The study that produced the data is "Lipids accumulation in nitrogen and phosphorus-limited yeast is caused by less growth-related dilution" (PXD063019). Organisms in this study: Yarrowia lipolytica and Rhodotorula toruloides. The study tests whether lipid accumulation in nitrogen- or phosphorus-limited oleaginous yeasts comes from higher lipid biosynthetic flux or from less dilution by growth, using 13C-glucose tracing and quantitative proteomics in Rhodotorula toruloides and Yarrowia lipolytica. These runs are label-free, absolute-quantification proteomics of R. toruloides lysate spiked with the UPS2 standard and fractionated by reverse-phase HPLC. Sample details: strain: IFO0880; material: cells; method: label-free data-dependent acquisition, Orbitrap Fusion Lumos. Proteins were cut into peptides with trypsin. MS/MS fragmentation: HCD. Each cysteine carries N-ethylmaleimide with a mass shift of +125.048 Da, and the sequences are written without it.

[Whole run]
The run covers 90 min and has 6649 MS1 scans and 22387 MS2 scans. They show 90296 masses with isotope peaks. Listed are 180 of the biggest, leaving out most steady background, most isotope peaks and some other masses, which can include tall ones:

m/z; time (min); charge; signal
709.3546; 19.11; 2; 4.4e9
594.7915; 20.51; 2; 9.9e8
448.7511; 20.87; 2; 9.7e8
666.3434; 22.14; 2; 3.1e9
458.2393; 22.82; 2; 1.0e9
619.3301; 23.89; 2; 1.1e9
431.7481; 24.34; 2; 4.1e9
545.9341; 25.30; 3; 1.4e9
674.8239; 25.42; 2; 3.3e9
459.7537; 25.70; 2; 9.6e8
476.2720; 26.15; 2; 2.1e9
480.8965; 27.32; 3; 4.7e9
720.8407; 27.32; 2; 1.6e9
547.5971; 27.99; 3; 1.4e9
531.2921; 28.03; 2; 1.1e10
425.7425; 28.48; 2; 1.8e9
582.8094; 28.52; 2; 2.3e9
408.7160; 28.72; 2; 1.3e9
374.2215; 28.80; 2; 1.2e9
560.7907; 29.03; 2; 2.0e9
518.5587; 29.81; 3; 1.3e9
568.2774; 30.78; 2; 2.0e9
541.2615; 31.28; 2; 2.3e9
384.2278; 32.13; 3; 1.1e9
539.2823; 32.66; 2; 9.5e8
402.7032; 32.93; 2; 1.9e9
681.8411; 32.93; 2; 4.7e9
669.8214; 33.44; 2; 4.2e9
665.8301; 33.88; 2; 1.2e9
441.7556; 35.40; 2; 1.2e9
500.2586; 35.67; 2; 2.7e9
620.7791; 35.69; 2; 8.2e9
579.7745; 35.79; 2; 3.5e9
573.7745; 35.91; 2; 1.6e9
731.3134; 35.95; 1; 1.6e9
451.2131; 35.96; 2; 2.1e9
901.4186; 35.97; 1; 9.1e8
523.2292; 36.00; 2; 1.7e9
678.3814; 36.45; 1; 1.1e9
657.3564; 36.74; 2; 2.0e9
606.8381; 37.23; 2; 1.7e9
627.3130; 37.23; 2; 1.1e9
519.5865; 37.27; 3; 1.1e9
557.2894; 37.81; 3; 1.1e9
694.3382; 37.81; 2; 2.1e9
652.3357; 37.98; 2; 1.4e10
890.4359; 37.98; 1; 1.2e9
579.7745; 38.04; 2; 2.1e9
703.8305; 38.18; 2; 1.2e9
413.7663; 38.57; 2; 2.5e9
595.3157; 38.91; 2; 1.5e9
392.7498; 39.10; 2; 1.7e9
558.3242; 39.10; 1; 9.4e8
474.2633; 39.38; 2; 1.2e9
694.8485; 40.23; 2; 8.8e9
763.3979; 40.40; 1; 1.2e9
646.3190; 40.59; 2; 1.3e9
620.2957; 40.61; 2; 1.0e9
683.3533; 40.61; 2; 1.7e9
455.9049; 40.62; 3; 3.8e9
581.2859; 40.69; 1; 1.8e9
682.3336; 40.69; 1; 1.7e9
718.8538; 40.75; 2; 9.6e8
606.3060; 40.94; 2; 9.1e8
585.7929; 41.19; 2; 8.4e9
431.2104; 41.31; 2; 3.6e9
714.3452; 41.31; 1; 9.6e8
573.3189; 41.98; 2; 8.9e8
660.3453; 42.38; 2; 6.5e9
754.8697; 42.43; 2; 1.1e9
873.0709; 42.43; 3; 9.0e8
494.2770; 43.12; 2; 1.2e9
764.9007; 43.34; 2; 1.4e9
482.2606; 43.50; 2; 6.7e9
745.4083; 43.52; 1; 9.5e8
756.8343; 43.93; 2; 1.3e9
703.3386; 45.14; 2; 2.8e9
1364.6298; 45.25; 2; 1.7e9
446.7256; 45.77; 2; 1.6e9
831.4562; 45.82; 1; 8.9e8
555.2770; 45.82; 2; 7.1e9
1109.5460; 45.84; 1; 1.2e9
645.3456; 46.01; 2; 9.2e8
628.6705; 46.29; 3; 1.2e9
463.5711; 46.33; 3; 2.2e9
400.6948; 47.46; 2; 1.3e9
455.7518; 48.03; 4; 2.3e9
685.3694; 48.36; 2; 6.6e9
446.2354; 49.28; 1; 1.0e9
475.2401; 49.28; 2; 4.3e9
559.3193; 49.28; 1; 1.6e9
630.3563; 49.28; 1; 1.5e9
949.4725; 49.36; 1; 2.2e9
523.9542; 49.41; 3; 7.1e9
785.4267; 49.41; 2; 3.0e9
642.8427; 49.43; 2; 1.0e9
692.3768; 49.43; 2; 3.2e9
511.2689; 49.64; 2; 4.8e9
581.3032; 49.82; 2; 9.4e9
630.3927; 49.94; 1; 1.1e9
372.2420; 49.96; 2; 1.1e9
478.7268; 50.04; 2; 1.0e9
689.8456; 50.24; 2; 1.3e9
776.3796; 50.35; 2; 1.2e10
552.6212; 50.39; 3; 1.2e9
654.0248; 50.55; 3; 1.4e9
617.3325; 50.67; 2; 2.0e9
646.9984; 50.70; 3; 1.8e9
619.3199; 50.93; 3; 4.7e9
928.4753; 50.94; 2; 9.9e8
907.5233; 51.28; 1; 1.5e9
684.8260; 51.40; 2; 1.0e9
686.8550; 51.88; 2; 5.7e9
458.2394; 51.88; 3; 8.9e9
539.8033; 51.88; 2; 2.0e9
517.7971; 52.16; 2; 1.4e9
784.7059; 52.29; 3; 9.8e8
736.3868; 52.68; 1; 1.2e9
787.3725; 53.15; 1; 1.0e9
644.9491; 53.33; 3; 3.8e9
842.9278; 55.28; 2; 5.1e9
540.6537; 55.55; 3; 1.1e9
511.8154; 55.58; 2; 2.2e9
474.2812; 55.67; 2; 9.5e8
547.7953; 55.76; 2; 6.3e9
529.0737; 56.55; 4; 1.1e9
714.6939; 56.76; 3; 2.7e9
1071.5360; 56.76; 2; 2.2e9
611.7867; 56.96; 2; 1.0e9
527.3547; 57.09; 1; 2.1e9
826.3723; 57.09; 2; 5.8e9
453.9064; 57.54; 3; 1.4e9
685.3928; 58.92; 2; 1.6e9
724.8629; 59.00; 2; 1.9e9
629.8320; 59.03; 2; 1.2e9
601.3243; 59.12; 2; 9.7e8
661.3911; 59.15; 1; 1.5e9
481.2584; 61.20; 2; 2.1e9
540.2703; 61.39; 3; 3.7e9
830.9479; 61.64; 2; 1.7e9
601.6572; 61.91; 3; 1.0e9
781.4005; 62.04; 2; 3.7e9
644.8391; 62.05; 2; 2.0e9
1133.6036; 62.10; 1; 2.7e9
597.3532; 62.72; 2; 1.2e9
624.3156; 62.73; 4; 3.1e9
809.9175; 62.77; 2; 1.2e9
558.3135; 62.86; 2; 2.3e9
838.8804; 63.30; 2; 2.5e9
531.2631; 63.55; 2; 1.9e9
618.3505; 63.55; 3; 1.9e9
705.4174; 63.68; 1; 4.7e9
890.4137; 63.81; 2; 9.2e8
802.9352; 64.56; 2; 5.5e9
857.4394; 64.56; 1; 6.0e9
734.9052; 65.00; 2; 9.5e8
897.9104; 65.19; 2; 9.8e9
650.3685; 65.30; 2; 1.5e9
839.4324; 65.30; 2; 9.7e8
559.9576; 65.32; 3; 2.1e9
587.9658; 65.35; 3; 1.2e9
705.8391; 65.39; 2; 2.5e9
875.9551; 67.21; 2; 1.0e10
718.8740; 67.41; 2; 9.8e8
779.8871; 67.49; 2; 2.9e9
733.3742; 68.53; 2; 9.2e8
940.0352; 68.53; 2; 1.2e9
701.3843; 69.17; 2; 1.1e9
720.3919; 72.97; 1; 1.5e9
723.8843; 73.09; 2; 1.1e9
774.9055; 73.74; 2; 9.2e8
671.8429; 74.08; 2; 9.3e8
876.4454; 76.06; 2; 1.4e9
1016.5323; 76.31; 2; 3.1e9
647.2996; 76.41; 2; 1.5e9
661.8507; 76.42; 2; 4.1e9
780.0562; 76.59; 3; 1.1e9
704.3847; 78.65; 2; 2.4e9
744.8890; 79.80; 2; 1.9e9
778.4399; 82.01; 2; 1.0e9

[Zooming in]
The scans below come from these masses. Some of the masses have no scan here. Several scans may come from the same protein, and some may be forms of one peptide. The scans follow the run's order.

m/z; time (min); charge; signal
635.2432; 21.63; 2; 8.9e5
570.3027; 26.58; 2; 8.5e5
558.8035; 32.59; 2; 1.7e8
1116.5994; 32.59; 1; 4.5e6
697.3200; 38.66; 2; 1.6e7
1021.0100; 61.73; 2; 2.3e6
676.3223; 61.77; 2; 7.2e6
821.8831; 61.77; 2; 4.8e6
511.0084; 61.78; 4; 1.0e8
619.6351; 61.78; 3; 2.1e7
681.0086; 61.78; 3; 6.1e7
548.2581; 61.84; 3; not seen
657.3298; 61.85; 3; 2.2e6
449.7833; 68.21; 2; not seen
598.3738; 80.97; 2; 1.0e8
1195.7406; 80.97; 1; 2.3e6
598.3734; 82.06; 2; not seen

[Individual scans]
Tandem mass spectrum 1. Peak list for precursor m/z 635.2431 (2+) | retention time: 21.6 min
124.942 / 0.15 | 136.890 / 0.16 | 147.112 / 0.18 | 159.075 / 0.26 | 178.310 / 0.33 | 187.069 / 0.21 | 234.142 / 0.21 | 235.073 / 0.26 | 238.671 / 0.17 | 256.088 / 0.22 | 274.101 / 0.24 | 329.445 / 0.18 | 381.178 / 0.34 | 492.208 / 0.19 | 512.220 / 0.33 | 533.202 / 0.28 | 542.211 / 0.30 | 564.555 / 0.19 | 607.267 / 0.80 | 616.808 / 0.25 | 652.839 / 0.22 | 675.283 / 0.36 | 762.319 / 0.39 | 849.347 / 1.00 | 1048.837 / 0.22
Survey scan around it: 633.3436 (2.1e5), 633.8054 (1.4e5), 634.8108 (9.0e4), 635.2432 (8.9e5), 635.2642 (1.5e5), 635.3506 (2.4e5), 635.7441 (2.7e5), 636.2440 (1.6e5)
Candidates:
  DASM(ox)SSYMM(ox)SK - 90%
  DASM(ox)SSYM(ox)MSK - 5%
The site of the modification is ambiguous.
From: Hsp90 protein-domain containing protein (AAT19DRAFT_11492, A0A2S9ZWY4)
Marked peaks, taking the likeliest candidate: 147.112: y1; 159.075: a2; 187.069: b2; 234.142: y2; 235.073: internal SM(ox); 274.101: b3; 381.178: y3; 512.220: y4; 533.202: y9-H2O++; 542.211: y9++; 675.283: y5; 762.319: y6; 849.347: y7

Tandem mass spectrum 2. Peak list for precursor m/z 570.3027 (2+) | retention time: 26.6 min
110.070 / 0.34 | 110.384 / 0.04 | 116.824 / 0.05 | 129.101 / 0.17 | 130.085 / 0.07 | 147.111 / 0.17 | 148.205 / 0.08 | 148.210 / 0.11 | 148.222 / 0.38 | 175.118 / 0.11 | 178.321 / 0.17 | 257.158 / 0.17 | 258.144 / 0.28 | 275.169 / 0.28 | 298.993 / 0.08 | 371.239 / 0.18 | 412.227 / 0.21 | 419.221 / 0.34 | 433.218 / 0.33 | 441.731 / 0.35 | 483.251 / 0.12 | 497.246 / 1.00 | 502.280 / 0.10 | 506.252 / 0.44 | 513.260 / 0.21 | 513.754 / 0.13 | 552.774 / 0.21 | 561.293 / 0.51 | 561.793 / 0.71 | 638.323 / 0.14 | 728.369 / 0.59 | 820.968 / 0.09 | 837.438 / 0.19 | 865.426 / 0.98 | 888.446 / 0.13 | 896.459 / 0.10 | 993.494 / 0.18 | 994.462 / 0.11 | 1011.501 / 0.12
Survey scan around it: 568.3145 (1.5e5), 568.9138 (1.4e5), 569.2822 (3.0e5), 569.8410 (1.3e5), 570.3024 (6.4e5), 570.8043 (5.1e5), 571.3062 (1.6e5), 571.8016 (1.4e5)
Candidates:
  ITRMPEHQK - 99%
From: Hsp90 protein-domain containing protein (AAT19DRAFT_11492, A0A2S9ZWY4)
Marked peaks: 110.070: H immonium; 129.101: y1-H2O; 130.085: y1-NH3; 147.111: y1; 257.158: y2-H2O; 258.144: y2-NH3; 275.169: y2; 371.239: b3; 412.227: y3; 433.218: b7++; 497.246: b8++; 502.280: b4; 513.754: y8++; 561.293: precursor-H2O++; 561.793: precursor-NH3++; 638.323: y5; 728.369: b6; 837.438: a7; 865.426: b7; 993.494: b8

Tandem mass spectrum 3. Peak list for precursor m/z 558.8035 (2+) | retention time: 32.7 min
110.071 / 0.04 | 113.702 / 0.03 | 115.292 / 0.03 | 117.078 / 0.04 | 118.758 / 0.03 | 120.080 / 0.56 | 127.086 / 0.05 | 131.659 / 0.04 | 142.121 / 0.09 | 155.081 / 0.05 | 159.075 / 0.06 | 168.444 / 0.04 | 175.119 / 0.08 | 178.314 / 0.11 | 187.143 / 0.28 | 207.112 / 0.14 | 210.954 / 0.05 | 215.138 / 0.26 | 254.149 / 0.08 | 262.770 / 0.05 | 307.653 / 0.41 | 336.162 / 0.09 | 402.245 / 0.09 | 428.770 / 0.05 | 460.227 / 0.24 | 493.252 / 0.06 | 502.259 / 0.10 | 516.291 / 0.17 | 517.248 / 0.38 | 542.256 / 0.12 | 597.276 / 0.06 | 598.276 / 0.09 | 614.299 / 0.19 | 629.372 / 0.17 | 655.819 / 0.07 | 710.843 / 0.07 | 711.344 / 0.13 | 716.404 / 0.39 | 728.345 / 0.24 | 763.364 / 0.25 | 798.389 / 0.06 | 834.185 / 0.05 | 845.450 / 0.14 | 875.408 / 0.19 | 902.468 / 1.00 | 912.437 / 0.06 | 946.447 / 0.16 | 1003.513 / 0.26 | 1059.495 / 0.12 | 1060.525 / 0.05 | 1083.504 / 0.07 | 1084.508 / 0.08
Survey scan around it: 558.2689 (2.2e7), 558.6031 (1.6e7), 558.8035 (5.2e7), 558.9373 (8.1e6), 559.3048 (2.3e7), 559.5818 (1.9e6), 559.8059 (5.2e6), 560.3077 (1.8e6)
Candidates:
  LTGESLNQVR - 99%
From: Hsp90 protein-domain containing protein (AAT19DRAFT_11492, A0A2S9ZWY4)
Marked peaks: 175.119: y1; 187.143: a2; 215.138: b2; 254.149: b3-H2O; 402.245: y3; 493.252: y9-H2O++; 502.259: y9++; 516.291: y4; 629.372: y5; 716.404: y6; 845.450: y7; 902.468: y8; 1003.513: y9

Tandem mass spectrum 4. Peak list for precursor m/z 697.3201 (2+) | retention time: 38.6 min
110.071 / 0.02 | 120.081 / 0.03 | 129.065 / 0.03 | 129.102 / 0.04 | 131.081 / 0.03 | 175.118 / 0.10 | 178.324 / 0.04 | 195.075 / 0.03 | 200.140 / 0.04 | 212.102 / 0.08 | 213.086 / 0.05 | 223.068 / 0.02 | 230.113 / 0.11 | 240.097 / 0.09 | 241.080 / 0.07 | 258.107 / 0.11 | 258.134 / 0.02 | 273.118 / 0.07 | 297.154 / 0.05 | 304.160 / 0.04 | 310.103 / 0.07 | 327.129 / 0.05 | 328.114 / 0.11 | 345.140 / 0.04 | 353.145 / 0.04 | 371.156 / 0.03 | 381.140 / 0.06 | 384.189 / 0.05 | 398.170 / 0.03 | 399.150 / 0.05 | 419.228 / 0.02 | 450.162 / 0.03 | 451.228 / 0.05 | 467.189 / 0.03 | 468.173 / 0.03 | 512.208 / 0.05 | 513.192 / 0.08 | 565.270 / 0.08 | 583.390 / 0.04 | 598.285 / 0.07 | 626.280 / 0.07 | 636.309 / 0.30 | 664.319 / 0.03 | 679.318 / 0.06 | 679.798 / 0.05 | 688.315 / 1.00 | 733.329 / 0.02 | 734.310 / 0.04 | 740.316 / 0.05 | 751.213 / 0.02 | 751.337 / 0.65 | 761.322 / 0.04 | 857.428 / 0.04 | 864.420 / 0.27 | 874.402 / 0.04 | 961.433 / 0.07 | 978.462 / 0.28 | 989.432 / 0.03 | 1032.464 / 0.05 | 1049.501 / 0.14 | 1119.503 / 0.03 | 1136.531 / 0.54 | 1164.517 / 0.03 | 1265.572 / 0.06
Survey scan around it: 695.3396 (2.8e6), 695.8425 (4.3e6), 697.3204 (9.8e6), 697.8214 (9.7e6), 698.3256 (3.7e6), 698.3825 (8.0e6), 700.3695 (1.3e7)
Candidates:
  QESANIDANFER - 99%
From: ATPase, V1/A1 complex, subunit E (FGENESH: predicted gene_10.281, A0A0K3CKU5)
Marked peaks: 120.081: F immonium; 175.118: y1; 230.113: a2; 240.097: b2-H2O; 241.080: b2-NH3; 258.107: b2; 273.118: internal SAN; 304.160: y2; 327.129: b3-H2O; 328.114: b3-NH3; 345.140: b3; 398.170: b4-H2O; 399.150: b4-NH3; 451.228: y3; 512.208: b5-H2O; 513.192: b5-NH3; 565.270: y4; 626.280: b6-NH3; 636.309: y5; 688.315: precursor-H2O++; 733.329: y6-H2O; 734.310: y6-NH3; 740.316: b7-H2O; 751.337: y6; 864.420: y7; 961.433: y8-NH3; 978.462: y8; 1032.464: y9-NH3; 1049.501: y9; 1119.503: y10-NH3; 1136.531: y10; 1265.572: y11

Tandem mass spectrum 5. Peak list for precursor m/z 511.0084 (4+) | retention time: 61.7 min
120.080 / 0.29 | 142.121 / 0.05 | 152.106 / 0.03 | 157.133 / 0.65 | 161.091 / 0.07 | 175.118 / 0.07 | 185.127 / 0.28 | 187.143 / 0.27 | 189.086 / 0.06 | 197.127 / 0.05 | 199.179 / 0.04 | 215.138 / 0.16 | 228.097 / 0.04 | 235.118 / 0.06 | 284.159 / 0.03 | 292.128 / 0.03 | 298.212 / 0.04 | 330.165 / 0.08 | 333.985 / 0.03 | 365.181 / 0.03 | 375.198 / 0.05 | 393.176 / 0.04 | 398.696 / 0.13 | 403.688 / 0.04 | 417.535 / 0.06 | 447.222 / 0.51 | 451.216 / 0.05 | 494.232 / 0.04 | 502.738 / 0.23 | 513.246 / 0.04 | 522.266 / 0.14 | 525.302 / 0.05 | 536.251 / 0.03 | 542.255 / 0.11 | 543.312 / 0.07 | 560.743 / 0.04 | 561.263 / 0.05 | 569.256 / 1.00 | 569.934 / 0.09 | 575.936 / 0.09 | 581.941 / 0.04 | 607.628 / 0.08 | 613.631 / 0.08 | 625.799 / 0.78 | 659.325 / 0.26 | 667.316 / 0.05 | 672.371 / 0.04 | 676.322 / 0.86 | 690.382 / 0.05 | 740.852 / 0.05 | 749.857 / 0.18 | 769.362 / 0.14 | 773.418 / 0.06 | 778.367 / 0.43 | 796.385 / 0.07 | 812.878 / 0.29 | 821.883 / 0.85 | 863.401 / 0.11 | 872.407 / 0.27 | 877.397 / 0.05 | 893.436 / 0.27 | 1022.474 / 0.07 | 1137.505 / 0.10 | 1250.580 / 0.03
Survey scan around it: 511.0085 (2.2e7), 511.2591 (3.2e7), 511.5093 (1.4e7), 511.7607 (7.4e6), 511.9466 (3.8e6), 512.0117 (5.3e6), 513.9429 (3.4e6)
Candidates:
  ALLTSGFTLDEPHHFAER - 99%
From: Hsp90 protein-domain containing protein (AAT19DRAFT_11492, A0A2S9ZWY4)
Marked peaks: 120.080: F immonium; 157.133: a2; 161.091: internal TS-CO; 175.118: y1; 185.127: b2; 187.143: internal LT-CO; 189.086: internal TS; 197.127: internal LT-H2O; 215.138: internal LT; 235.118: internal PH; 292.128: internal SGF; 298.212: b3; 330.165: y5++; 375.198: y3; 393.176: internal TSGF; 398.696: y6++; 417.535: y10+++; 447.222: y7++; 451.216: y11+++; 502.738: y8-H2O++; 522.266: y4; 525.302: b6-H2O; 543.312: b6; 560.743: y9-NH3++; 569.256: y9++; 581.941: y15+++; 625.799: y10++; 659.325: y5; 667.316: y11-H2O++; 672.371: b7-H2O; 676.322: y11++; 690.382: b7; 740.852: y12-H2O++; 749.857: y12++; 769.362: y13-H2O++; 773.418: b8-H2O; 778.367: y13++; 796.385: y6; 812.878: y14-H2O++; 821.883: y14++; 863.401: y15-H2O++; 872.407: y15++; 893.436: y7; 1022.474: y8; 1137.505: y9; 1250.580: y10

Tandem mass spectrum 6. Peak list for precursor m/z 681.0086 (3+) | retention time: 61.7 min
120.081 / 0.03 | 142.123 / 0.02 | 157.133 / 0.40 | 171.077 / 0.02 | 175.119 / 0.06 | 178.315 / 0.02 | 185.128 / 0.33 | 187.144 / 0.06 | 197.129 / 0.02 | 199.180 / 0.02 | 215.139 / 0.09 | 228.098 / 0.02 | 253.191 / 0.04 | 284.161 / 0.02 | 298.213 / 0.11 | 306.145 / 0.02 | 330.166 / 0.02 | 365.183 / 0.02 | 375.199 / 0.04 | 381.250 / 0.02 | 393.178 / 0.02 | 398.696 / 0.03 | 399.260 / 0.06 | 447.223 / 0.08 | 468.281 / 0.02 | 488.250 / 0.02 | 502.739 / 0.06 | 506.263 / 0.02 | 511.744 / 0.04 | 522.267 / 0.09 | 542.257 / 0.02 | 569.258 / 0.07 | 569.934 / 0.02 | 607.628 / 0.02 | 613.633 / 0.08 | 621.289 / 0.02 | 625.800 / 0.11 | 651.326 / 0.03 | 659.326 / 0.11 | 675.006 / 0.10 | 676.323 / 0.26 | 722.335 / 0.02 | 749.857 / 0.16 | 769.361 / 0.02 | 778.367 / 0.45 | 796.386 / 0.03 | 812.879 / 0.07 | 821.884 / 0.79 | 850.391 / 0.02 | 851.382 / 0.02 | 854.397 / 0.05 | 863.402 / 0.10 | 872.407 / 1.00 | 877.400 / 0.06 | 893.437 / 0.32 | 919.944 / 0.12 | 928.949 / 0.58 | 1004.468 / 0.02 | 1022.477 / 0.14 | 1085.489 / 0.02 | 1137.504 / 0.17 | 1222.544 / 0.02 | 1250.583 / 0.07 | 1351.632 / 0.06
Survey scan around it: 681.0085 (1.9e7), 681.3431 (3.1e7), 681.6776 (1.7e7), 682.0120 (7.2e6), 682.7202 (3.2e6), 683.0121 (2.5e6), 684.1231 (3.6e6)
Same neutral mass as scan 5, at another charge and at about the same time. Recurring here: that scan's y9++, y10, y10++, y11++, y12++, y13++, y14++ and y15++.
Candidates:
  ALLTSGFTLDEPHHFAER - 99%
From: Hsp90 protein-domain containing protein (AAT19DRAFT_11492, A0A2S9ZWY4)
Marked peaks: 120.081: F immonium; 157.133: a2; 175.119: y1; 185.128: b2; 187.144: internal LT-CO; 197.129: internal LT-H2O; 215.139: internal LT; 298.213: b3; 306.145: internal GFT; 330.166: y5++; 375.199: y3; 381.250: b4-H2O; 393.178: internal TSGF; 398.696: y6++; 399.260: b4; 447.223: y7++; 468.281: b5-H2O; 502.739: y8-H2O++; 511.744: y8++; 522.267: y4; 569.258: y9++; 625.800: y10++; 659.326: y5; 675.006: precursor-H2O+++; 676.323: y11++; 749.857: y12++; 769.361: y13-H2O++; 778.367: y13++; 796.386: y6; 812.879: y14-H2O++; 821.884: y14++; 863.402: y15-H2O++; 872.407: y15++; 893.437: y7; 919.944: y16-H2O++; 928.949: y16++; 1004.468: y8-H2O; 1022.477: y8; 1137.504: y9; 1250.583: y10; 1351.632: y11

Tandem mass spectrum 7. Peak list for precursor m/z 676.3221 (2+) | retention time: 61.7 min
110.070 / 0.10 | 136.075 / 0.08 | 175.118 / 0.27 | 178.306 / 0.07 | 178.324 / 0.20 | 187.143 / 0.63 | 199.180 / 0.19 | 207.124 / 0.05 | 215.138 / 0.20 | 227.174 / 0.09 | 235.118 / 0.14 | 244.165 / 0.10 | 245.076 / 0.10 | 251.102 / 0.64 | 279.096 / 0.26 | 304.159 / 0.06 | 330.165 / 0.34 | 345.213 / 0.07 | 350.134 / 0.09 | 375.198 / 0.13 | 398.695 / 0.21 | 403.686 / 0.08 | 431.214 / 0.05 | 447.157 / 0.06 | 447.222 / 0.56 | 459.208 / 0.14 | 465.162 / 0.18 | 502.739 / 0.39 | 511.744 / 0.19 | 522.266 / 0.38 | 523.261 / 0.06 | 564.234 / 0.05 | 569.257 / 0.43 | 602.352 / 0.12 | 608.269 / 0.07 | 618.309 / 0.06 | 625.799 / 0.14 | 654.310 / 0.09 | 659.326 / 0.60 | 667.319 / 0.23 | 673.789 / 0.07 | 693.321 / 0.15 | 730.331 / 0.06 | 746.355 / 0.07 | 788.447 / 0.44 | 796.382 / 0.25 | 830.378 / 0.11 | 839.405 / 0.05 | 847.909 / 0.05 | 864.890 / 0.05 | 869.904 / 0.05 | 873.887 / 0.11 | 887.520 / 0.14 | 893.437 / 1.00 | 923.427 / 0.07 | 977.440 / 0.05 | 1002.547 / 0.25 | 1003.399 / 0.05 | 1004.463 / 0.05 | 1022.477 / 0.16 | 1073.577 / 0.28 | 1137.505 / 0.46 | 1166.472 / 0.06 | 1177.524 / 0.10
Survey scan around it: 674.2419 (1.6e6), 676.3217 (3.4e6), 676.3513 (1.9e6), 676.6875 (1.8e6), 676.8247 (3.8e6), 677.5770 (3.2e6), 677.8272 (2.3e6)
Against scan 6, the neutral mass is about 689.37 Da lighter. The two peak together, so the shorter may have broken off the longer in the ion source. Shared peaks include scan 6's y6++, y7, y7++, y8, y8++, y9, y9++ and y10++.
Candidates:
  TLDEPHHFAER - 99%
From: Hsp90 protein-domain containing protein (AAT19DRAFT_11492, A0A2S9ZWY4)
Marked peaks: 110.070: H immonium; 175.118: y1; 187.143: a2; 207.124: internal PH-CO; 215.138: b2; 235.118: internal PH; 245.076: internal DE; 304.159: y2; 330.165: b3; 375.198: y3; 398.695: y6++; 431.214: a4; 447.222: y7++; 459.208: b4; 502.739: y8-H2O++; 511.744: y8++; 522.266: y4; 569.257: y9++; 625.799: y10++; 659.326: y5; 667.319: precursor-H2O++; 693.321: b6; 796.382: y6; 830.378: b7; 893.437: y7; 977.440: b8; 1004.463: y8-H2O; 1022.477: y8; 1137.505: y9; 1177.524: b10

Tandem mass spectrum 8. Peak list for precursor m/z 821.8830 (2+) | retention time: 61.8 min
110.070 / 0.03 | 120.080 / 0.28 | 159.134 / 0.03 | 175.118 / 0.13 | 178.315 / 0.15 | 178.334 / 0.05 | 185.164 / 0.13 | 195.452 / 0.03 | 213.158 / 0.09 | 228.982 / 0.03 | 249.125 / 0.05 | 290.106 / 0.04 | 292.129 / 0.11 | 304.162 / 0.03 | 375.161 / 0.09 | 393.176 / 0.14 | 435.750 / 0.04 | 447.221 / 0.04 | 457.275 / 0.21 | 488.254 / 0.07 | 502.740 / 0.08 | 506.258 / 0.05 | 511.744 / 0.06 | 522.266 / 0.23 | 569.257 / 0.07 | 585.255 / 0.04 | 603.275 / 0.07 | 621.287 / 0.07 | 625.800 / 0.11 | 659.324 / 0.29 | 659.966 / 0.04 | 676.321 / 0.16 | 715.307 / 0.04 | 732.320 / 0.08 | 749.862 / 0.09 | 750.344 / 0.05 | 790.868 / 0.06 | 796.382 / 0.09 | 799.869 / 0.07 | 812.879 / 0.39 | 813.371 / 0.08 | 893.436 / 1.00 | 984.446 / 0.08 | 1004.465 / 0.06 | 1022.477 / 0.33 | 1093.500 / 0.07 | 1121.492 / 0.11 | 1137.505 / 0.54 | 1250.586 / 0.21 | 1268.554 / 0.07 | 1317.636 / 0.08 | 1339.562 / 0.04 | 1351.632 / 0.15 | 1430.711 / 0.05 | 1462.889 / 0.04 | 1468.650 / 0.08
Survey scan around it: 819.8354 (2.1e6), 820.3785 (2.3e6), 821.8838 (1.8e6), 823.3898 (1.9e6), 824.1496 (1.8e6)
Compared with scan 7, this peptide measures about 291.12 Da heavier. The two peak together, so the shorter may have broken off the longer in the ion source. Shared peaks include that scan's y6, y7, y7++, y8, y8++, y9, y9++ and y10++. Moved by the same mass: scan 7's b2 to 506.258 (b5 here), b3 to 621.287 (b6 here), b6 to 984.446 (b9 here), b7 to 1121.492 (b10 here), b8 to 1268.554 (b11 here).
Candidates:
  SGFTLDEPHHFAER - 99%
From: Hsp90 protein-domain containing protein (AAT19DRAFT_11492, A0A2S9ZWY4)
Marked peaks: 110.070: H immonium; 120.080: F immonium; 175.118: y1; 249.125: internal FT; 292.129: b3; 304.162: y2; 375.161: b4-H2O; 393.176: b4; 447.221: y7++; 488.254: b5-H2O; 502.740: y8-H2O++; 506.258: b5; 511.744: y8++; 522.266: y4; 569.257: y9++; 603.275: b6-H2O; 621.287: b6; 625.800: y10++; 659.324: y5; 676.321: y11++; 732.320: b7-H2O; 749.862: y12++; 796.382: y6; 812.879: precursor-H2O++; 813.371: precursor-NH3++; 893.436: y7; 984.446: b9; 1004.465: y8-H2O; 1022.477: y8; 1093.500: a10; 1121.492: b10; 1137.505: y9; 1250.586: y10; 1268.554: b11; 1351.632: y11; 1468.650: b13

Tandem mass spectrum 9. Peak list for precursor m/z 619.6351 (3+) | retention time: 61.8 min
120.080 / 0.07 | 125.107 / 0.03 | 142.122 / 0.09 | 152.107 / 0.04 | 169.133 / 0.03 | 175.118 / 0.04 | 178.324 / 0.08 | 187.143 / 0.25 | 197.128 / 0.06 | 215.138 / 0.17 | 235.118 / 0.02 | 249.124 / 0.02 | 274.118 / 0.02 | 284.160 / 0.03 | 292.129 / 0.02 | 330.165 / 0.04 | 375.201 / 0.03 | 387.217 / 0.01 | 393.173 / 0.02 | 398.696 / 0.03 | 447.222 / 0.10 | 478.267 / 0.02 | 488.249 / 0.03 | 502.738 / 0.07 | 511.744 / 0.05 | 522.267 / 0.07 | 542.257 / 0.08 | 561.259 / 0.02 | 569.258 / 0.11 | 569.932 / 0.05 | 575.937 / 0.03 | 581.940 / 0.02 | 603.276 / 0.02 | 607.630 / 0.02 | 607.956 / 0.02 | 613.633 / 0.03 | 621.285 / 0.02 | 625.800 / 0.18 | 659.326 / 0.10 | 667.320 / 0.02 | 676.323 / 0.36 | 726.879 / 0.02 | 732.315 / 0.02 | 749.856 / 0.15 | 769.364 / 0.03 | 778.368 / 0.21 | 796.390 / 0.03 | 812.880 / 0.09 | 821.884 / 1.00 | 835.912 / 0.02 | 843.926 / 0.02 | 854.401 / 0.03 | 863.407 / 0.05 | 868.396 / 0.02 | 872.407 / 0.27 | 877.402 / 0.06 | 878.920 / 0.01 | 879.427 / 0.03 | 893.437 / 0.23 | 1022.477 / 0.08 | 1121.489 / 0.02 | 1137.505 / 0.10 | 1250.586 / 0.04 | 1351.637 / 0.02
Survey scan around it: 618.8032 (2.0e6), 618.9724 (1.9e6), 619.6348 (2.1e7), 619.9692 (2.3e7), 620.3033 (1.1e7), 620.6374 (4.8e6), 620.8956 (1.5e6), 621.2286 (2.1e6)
Compared with scan 6, this peptide measures about 184.12 Da lighter. The two peak together, so the shorter may have broken off the longer in the ion source. Recurring here: scan 6's y10, y10++, y11, y11++, y12++, y13++, y14++ and y15++. Shifted by that mass: scan 6's b4 to 215.138 (b2 here).
Candidates:
  LTSGFTLDEPHHFAER - 99%
From: Hsp90 protein-domain containing protein (AAT19DRAFT_11492, A0A2S9ZWY4)
Marked peaks: 120.080: F immonium; 175.118: y1; 187.143: a2; 197.128: b2-H2O; 215.138: b2; 235.118: internal PH; 249.124: internal FT; 274.118: internal SGF-H2O; 284.160: b3-H2O; 292.129: internal SGF; 330.165: y5++; 375.201: y3; 398.696: y6++; 447.222: y7++; 488.249: b5-H2O; 502.738: y8-H2O++; 511.744: y8++; 522.267: y4; 569.258: y9++; 581.940: y15+++; 613.633: precursor-H2O+++; 625.800: y10++; 659.326: y5; 667.320: y11-H2O++; 676.323: y11++; 749.856: y12++; 769.364: y13-H2O++; 778.368: y13++; 796.390: y6; 812.880: y14-H2O++; 821.884: y14++; 863.407: y15-H2O++; 872.407: y15++; 893.437: y7; 1022.477: y8; 1137.505: y9; 1250.586: y10; 1351.637: y11

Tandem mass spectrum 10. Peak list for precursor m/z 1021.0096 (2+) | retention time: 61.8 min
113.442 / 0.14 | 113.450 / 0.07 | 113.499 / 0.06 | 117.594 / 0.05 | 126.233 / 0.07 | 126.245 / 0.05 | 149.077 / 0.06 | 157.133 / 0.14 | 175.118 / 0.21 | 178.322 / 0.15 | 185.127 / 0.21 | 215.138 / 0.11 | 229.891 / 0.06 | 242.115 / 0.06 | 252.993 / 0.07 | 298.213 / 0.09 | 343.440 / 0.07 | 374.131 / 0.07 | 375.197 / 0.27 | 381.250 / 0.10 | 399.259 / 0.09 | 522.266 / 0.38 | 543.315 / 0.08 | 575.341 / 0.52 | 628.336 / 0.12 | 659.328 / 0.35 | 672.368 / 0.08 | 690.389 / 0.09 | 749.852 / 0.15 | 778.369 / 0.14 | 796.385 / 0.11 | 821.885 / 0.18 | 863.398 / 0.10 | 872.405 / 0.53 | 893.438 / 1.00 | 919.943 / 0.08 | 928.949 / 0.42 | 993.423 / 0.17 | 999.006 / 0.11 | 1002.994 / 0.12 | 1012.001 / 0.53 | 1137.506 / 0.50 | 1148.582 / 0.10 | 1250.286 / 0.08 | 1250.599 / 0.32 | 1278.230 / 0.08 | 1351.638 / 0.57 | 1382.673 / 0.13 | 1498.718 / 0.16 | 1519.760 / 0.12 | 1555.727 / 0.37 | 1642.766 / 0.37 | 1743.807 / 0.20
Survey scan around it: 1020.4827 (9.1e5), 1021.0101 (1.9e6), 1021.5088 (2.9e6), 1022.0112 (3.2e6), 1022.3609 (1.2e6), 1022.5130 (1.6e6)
The same neutral mass as scan 5, in a different charge state and at about the same time. The peaks in common include that scan's y6, y7, y9, y10, y12++, y13++, y14++ and y15++.
Candidates:
  ALLTSGFTLDEPHHFAER - 99%
From: Hsp90 protein-domain containing protein (AAT19DRAFT_11492, A0A2S9ZWY4)
Marked peaks: 157.133: a2; 175.118: y1; 185.127: b2; 215.138: internal LT; 298.213: b3; 375.197: y3; 381.250: b4-H2O; 399.259: b4; 522.266: y4; 543.315: b6; 659.328: y5; 672.368: b7-H2O; 690.389: b7; 749.852: y12++; 778.369: y13++; 796.385: y6; 821.885: y14++; 863.398: y15-H2O++; 872.405: y15++; 893.438: y7; 919.943: y16-H2O++; 928.949: y16++; 1012.001: precursor-H2O++; 1137.506: y9; 1148.582: b11; 1250.599: y10; 1351.638: y11; 1382.673: b13; 1498.718: y12; 1519.760: b14; 1555.727: y13; 1642.766: y14; 1743.807: y15

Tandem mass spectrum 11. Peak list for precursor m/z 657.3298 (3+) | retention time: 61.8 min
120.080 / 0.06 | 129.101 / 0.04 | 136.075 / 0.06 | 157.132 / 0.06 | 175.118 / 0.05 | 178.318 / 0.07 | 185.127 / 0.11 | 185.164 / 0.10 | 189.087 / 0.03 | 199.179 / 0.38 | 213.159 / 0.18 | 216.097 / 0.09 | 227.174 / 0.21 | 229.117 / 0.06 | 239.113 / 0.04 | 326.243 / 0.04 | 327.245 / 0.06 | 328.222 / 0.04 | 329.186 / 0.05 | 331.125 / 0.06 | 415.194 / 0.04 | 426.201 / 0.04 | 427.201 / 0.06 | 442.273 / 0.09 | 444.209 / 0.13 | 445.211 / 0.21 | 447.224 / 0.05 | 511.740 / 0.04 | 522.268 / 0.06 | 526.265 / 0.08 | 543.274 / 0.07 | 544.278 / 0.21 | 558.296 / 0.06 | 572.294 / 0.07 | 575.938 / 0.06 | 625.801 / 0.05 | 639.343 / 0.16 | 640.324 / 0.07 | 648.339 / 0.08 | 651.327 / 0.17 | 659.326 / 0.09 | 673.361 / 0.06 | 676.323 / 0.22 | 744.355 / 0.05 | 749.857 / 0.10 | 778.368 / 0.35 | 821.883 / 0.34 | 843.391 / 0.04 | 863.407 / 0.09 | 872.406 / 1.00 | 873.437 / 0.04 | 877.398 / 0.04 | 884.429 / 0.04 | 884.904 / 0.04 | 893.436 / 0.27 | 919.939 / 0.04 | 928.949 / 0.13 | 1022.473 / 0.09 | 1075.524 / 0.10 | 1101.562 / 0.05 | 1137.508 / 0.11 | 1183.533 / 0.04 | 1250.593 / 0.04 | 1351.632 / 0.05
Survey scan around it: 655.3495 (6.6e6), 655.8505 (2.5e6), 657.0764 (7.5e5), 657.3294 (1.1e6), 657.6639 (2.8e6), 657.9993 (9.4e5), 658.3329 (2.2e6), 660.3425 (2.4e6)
Compared with scan 6, this peptide measures about 71.04 Da lighter. Shared peaks include that scan's y10++, y11, y11++, y12++, y13++, y14++, y15++ and y16++. Shifted by that mass: that scan's b3 to 227.174 (b2 here), b4 to 328.222 (b3 here).
Candidates:
  LLTSGFTLDEPHHFAER - 99%
From: Hsp90 protein-domain containing protein (AAT19DRAFT_11492, A0A2S9ZWY4)
Marked peaks: 120.080: F immonium; 175.118: y1; 189.087: internal TS; 199.179: a2; 227.174: b2; 229.117: internal LD; 328.222: b3; 447.224: y7++; 511.740: y8++; 522.268: y4; 625.801: y10++; 651.327: precursor-H2O+++; 659.326: y5; 676.323: y11++; 749.857: y12++; 778.368: y13++; 821.883: y14++; 863.407: y15-H2O++; 872.406: y15++; 893.436: y7; 919.939: y16-H2O++; 928.949: y16++; 1022.473: y8; 1137.508: y9; 1250.593: y10; 1351.632: y11

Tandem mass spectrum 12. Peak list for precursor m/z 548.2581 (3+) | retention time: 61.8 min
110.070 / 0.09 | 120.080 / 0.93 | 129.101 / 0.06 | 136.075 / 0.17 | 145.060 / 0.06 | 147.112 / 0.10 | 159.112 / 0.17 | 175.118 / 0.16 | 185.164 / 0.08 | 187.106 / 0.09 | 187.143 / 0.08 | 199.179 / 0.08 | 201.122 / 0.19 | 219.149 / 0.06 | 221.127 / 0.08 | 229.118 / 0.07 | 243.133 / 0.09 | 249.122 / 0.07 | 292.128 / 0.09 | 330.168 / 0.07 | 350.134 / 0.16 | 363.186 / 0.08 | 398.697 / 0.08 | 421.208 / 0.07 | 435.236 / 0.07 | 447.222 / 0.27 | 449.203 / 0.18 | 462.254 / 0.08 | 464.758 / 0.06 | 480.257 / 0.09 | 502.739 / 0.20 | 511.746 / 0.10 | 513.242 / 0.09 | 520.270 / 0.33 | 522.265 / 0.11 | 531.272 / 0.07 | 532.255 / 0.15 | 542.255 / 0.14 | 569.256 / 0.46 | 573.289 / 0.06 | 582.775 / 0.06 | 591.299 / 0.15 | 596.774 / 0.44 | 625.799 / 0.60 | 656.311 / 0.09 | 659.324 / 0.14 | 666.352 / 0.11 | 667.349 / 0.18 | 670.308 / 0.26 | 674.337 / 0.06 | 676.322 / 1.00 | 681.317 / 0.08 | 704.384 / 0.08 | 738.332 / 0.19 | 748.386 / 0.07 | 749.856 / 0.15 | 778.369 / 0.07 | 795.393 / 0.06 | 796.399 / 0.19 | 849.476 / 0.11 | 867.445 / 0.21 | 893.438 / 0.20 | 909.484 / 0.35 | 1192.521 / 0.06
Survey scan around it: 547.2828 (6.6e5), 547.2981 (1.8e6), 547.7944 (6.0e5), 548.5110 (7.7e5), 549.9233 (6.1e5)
The same neutral mass as scan 8, in a different charge state and at about the same time. Shared peaks include scan 8's y5, y7, y7++, y8++, y9++, y10++, y11++ and y12++.
Candidates:
  SGFTLDEPHHFAER - 99%
From: Hsp90 protein-domain containing protein (AAT19DRAFT_11492, A0A2S9ZWY4)
Marked peaks: 110.070: H immonium; 120.080: F immonium; 145.060: b2; 175.118: y1; 201.122: internal LD-CO; 221.127: internal FT-CO; 229.118: internal LD; 249.122: internal FT; 292.128: b3; 330.168: y5++; 398.697: y6++; 447.222: y7++; 502.739: y8-H2O++; 511.746: y8++; 522.265: y4; 542.255: precursor-H2O+++; 569.256: y9++; 625.799: y10++; 659.324: y5; 670.308: b12++; 676.322: y11++; 749.856: y12++; 778.369: y13++; 893.438: y7

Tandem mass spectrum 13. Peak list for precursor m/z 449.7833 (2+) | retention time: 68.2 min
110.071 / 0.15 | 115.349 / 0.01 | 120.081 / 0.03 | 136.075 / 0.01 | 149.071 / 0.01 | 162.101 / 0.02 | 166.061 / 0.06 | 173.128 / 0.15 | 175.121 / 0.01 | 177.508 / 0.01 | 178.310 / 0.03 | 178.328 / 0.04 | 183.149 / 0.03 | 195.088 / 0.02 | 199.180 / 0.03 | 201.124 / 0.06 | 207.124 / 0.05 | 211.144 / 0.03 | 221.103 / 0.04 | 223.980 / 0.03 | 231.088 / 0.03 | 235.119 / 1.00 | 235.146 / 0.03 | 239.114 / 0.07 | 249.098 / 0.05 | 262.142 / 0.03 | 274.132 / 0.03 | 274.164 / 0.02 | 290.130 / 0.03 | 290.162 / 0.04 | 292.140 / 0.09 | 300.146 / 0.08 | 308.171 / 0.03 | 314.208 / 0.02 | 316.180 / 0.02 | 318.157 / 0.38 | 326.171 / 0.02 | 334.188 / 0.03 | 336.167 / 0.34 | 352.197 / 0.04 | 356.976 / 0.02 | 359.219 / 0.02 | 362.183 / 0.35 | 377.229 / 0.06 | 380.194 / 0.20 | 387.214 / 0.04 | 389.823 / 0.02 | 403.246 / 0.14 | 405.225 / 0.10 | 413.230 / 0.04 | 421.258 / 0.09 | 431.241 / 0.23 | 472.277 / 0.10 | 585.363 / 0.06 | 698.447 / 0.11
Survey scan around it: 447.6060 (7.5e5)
Candidates: none found

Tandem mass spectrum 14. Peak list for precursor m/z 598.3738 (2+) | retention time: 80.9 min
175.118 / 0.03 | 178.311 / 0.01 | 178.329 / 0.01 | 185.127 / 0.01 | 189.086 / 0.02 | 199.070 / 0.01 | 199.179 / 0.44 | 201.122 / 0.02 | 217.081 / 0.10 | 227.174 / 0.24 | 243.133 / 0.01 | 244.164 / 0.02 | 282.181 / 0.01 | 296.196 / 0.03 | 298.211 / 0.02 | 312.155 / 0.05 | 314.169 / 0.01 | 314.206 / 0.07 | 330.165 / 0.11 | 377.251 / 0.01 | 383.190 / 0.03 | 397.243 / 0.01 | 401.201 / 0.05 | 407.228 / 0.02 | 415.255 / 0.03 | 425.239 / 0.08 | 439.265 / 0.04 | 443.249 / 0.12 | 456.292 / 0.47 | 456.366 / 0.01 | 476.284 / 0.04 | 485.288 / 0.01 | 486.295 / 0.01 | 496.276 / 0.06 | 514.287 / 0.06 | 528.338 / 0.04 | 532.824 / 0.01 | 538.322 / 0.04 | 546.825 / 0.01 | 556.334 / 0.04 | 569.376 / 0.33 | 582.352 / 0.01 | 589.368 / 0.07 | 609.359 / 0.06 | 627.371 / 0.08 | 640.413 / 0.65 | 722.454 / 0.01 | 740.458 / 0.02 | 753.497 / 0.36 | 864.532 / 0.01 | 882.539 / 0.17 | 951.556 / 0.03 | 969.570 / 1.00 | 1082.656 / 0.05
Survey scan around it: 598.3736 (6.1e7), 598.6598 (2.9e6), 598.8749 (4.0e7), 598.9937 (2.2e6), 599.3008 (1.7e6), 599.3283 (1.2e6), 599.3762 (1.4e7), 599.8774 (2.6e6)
Candidates:
  LLSELALPALR - 99%
From: ATPase, V1/A1 complex, subunit E (FGENESH: predicted gene_10.281, A0A0K3CKU5)
Marked peaks: 175.118: y1; 185.127: internal LA; 189.086: internal SE-CO; 199.070: internal SE-H2O; 199.179: a2; 201.122: internal LS; 217.081: internal SE; 227.174: b2; 243.133: internal EL; 282.181: internal ALP; 296.196: b3-H2O; 298.211: internal LAL; 312.155: internal LSE-H2O; 314.169: internal ELA; 314.206: b3; 330.165: internal LSE; 377.251: y7++; 401.201: internal SELA; 415.255: a4; 425.239: b4-H2O; 439.265: y4-NH3; 443.249: b4; 456.292: y4; 476.284: y9-H2O++; 485.288: y9++; 528.338: a5; 532.824: y10-H2O++; 538.322: b5-H2O; 556.334: b5; 569.376: y5; 589.368: precursor-H2O++; 609.359: b6-H2O; 627.371: b6; 640.413: y6; 740.458: b7; 753.497: y7; 864.532: y8-H2O; 882.539: y8; 951.556: y9-H2O; 969.570: y9; 1082.656: y10

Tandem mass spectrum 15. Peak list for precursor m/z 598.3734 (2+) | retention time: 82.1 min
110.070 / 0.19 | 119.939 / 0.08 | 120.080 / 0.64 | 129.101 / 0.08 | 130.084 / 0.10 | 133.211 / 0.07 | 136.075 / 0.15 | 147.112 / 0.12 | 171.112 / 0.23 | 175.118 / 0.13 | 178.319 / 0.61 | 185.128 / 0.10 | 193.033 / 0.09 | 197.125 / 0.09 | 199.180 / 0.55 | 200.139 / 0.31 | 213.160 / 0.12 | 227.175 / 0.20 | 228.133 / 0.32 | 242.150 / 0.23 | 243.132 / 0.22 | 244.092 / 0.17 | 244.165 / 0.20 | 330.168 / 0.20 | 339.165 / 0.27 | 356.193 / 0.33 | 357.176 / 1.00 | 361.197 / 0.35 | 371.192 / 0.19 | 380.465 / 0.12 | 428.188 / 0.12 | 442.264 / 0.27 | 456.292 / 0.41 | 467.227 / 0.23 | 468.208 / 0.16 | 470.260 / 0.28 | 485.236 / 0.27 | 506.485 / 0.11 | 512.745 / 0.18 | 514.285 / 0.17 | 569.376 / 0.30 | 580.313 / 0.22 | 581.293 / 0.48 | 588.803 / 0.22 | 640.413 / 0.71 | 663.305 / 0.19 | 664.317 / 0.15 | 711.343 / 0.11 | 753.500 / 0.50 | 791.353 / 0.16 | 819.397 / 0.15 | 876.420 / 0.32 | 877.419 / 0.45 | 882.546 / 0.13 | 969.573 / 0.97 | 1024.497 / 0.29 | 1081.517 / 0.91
The same precursor as scan 14. Shared peaks include scan 14's b2, y1, y4, y5, y6, y7, y8 and y9.
Candidates:
  LLSELALPALR - 99%
From: ATPase, V1/A1 complex, subunit E (FGENESH: predicted gene_10.281, A0A0K3CKU5)
Marked peaks: 175.118: y1; 199.180: a2; 227.175: b2; 330.168: internal LSE; 456.292: y4; 569.376: y5; 640.413: y6; 753.500: y7; 882.546: y8; 969.573: y9

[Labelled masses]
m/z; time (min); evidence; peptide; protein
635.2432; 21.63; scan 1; DASM(ox)SSYMM(ox)SK (site uncertain); Hsp90 protein-domain containing protein (A0A2S9ZWY4)
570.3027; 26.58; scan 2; ITRMPEHQK; Hsp90 protein-domain containing protein (A0A2S9ZWY4)
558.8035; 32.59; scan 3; LTGESLNQVR; Hsp90 protein-domain containing protein (A0A2S9ZWY4)
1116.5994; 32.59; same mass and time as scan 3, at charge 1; LTGESLNQVR; Hsp90 protein-domain containing protein (A0A2S9ZWY4)
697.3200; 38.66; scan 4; QESANIDANFER; ATPase, V1/A1 complex, subunit E (A0A0K3CKU5)
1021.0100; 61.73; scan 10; ALLTSGFTLDEPHHFAER; Hsp90 protein-domain containing protein (A0A2S9ZWY4)
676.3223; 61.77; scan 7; TLDEPHHFAER; Hsp90 protein-domain containing protein (A0A2S9ZWY4)
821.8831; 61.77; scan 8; SGFTLDEPHHFAER; Hsp90 protein-domain containing protein (A0A2S9ZWY4)
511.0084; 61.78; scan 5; ALLTSGFTLDEPHHFAER; Hsp90 protein-domain containing protein (A0A2S9ZWY4)
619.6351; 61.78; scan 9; LTSGFTLDEPHHFAER; Hsp90 protein-domain containing protein (A0A2S9ZWY4)
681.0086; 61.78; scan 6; ALLTSGFTLDEPHHFAER; Hsp90 protein-domain containing protein (A0A2S9ZWY4)
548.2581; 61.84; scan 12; SGFTLDEPHHFAER; Hsp90 protein-domain containing protein (A0A2S9ZWY4)
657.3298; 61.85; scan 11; LLTSGFTLDEPHHFAER; Hsp90 protein-domain containing protein (A0A2S9ZWY4)
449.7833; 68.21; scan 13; unknown; -
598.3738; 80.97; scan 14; LLSELALPALR; ATPase, V1/A1 complex, subunit E (A0A0K3CKU5)
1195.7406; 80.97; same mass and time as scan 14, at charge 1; LLSELALPALR; ATPase, V1/A1 complex, subunit E (A0A0K3CKU5)
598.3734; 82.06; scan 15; LLSELALPALR; ATPase, V1/A1 complex, subunit E (A0A0K3CKU5)

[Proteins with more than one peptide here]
- Scans 1, 2, 3, 5, 6, 7, 8, 9, 10, 11 and 12: 8 peptides of Hsp90 protein-domain containing protein (AAT19DRAFT_11492, A0A2S9ZWY4). These scans cover residues 548-556, 561-570, 688-698 and 737-754 of its 797 residues.
- Scans 4, 14 and 15: 2 peptides of ATPase, V1/A1 complex, subunit E (FGENESH: predicted gene_10.281, A0A0K3CKU5). These scans cover residues 49-60 and 199-209 of its 223 residues.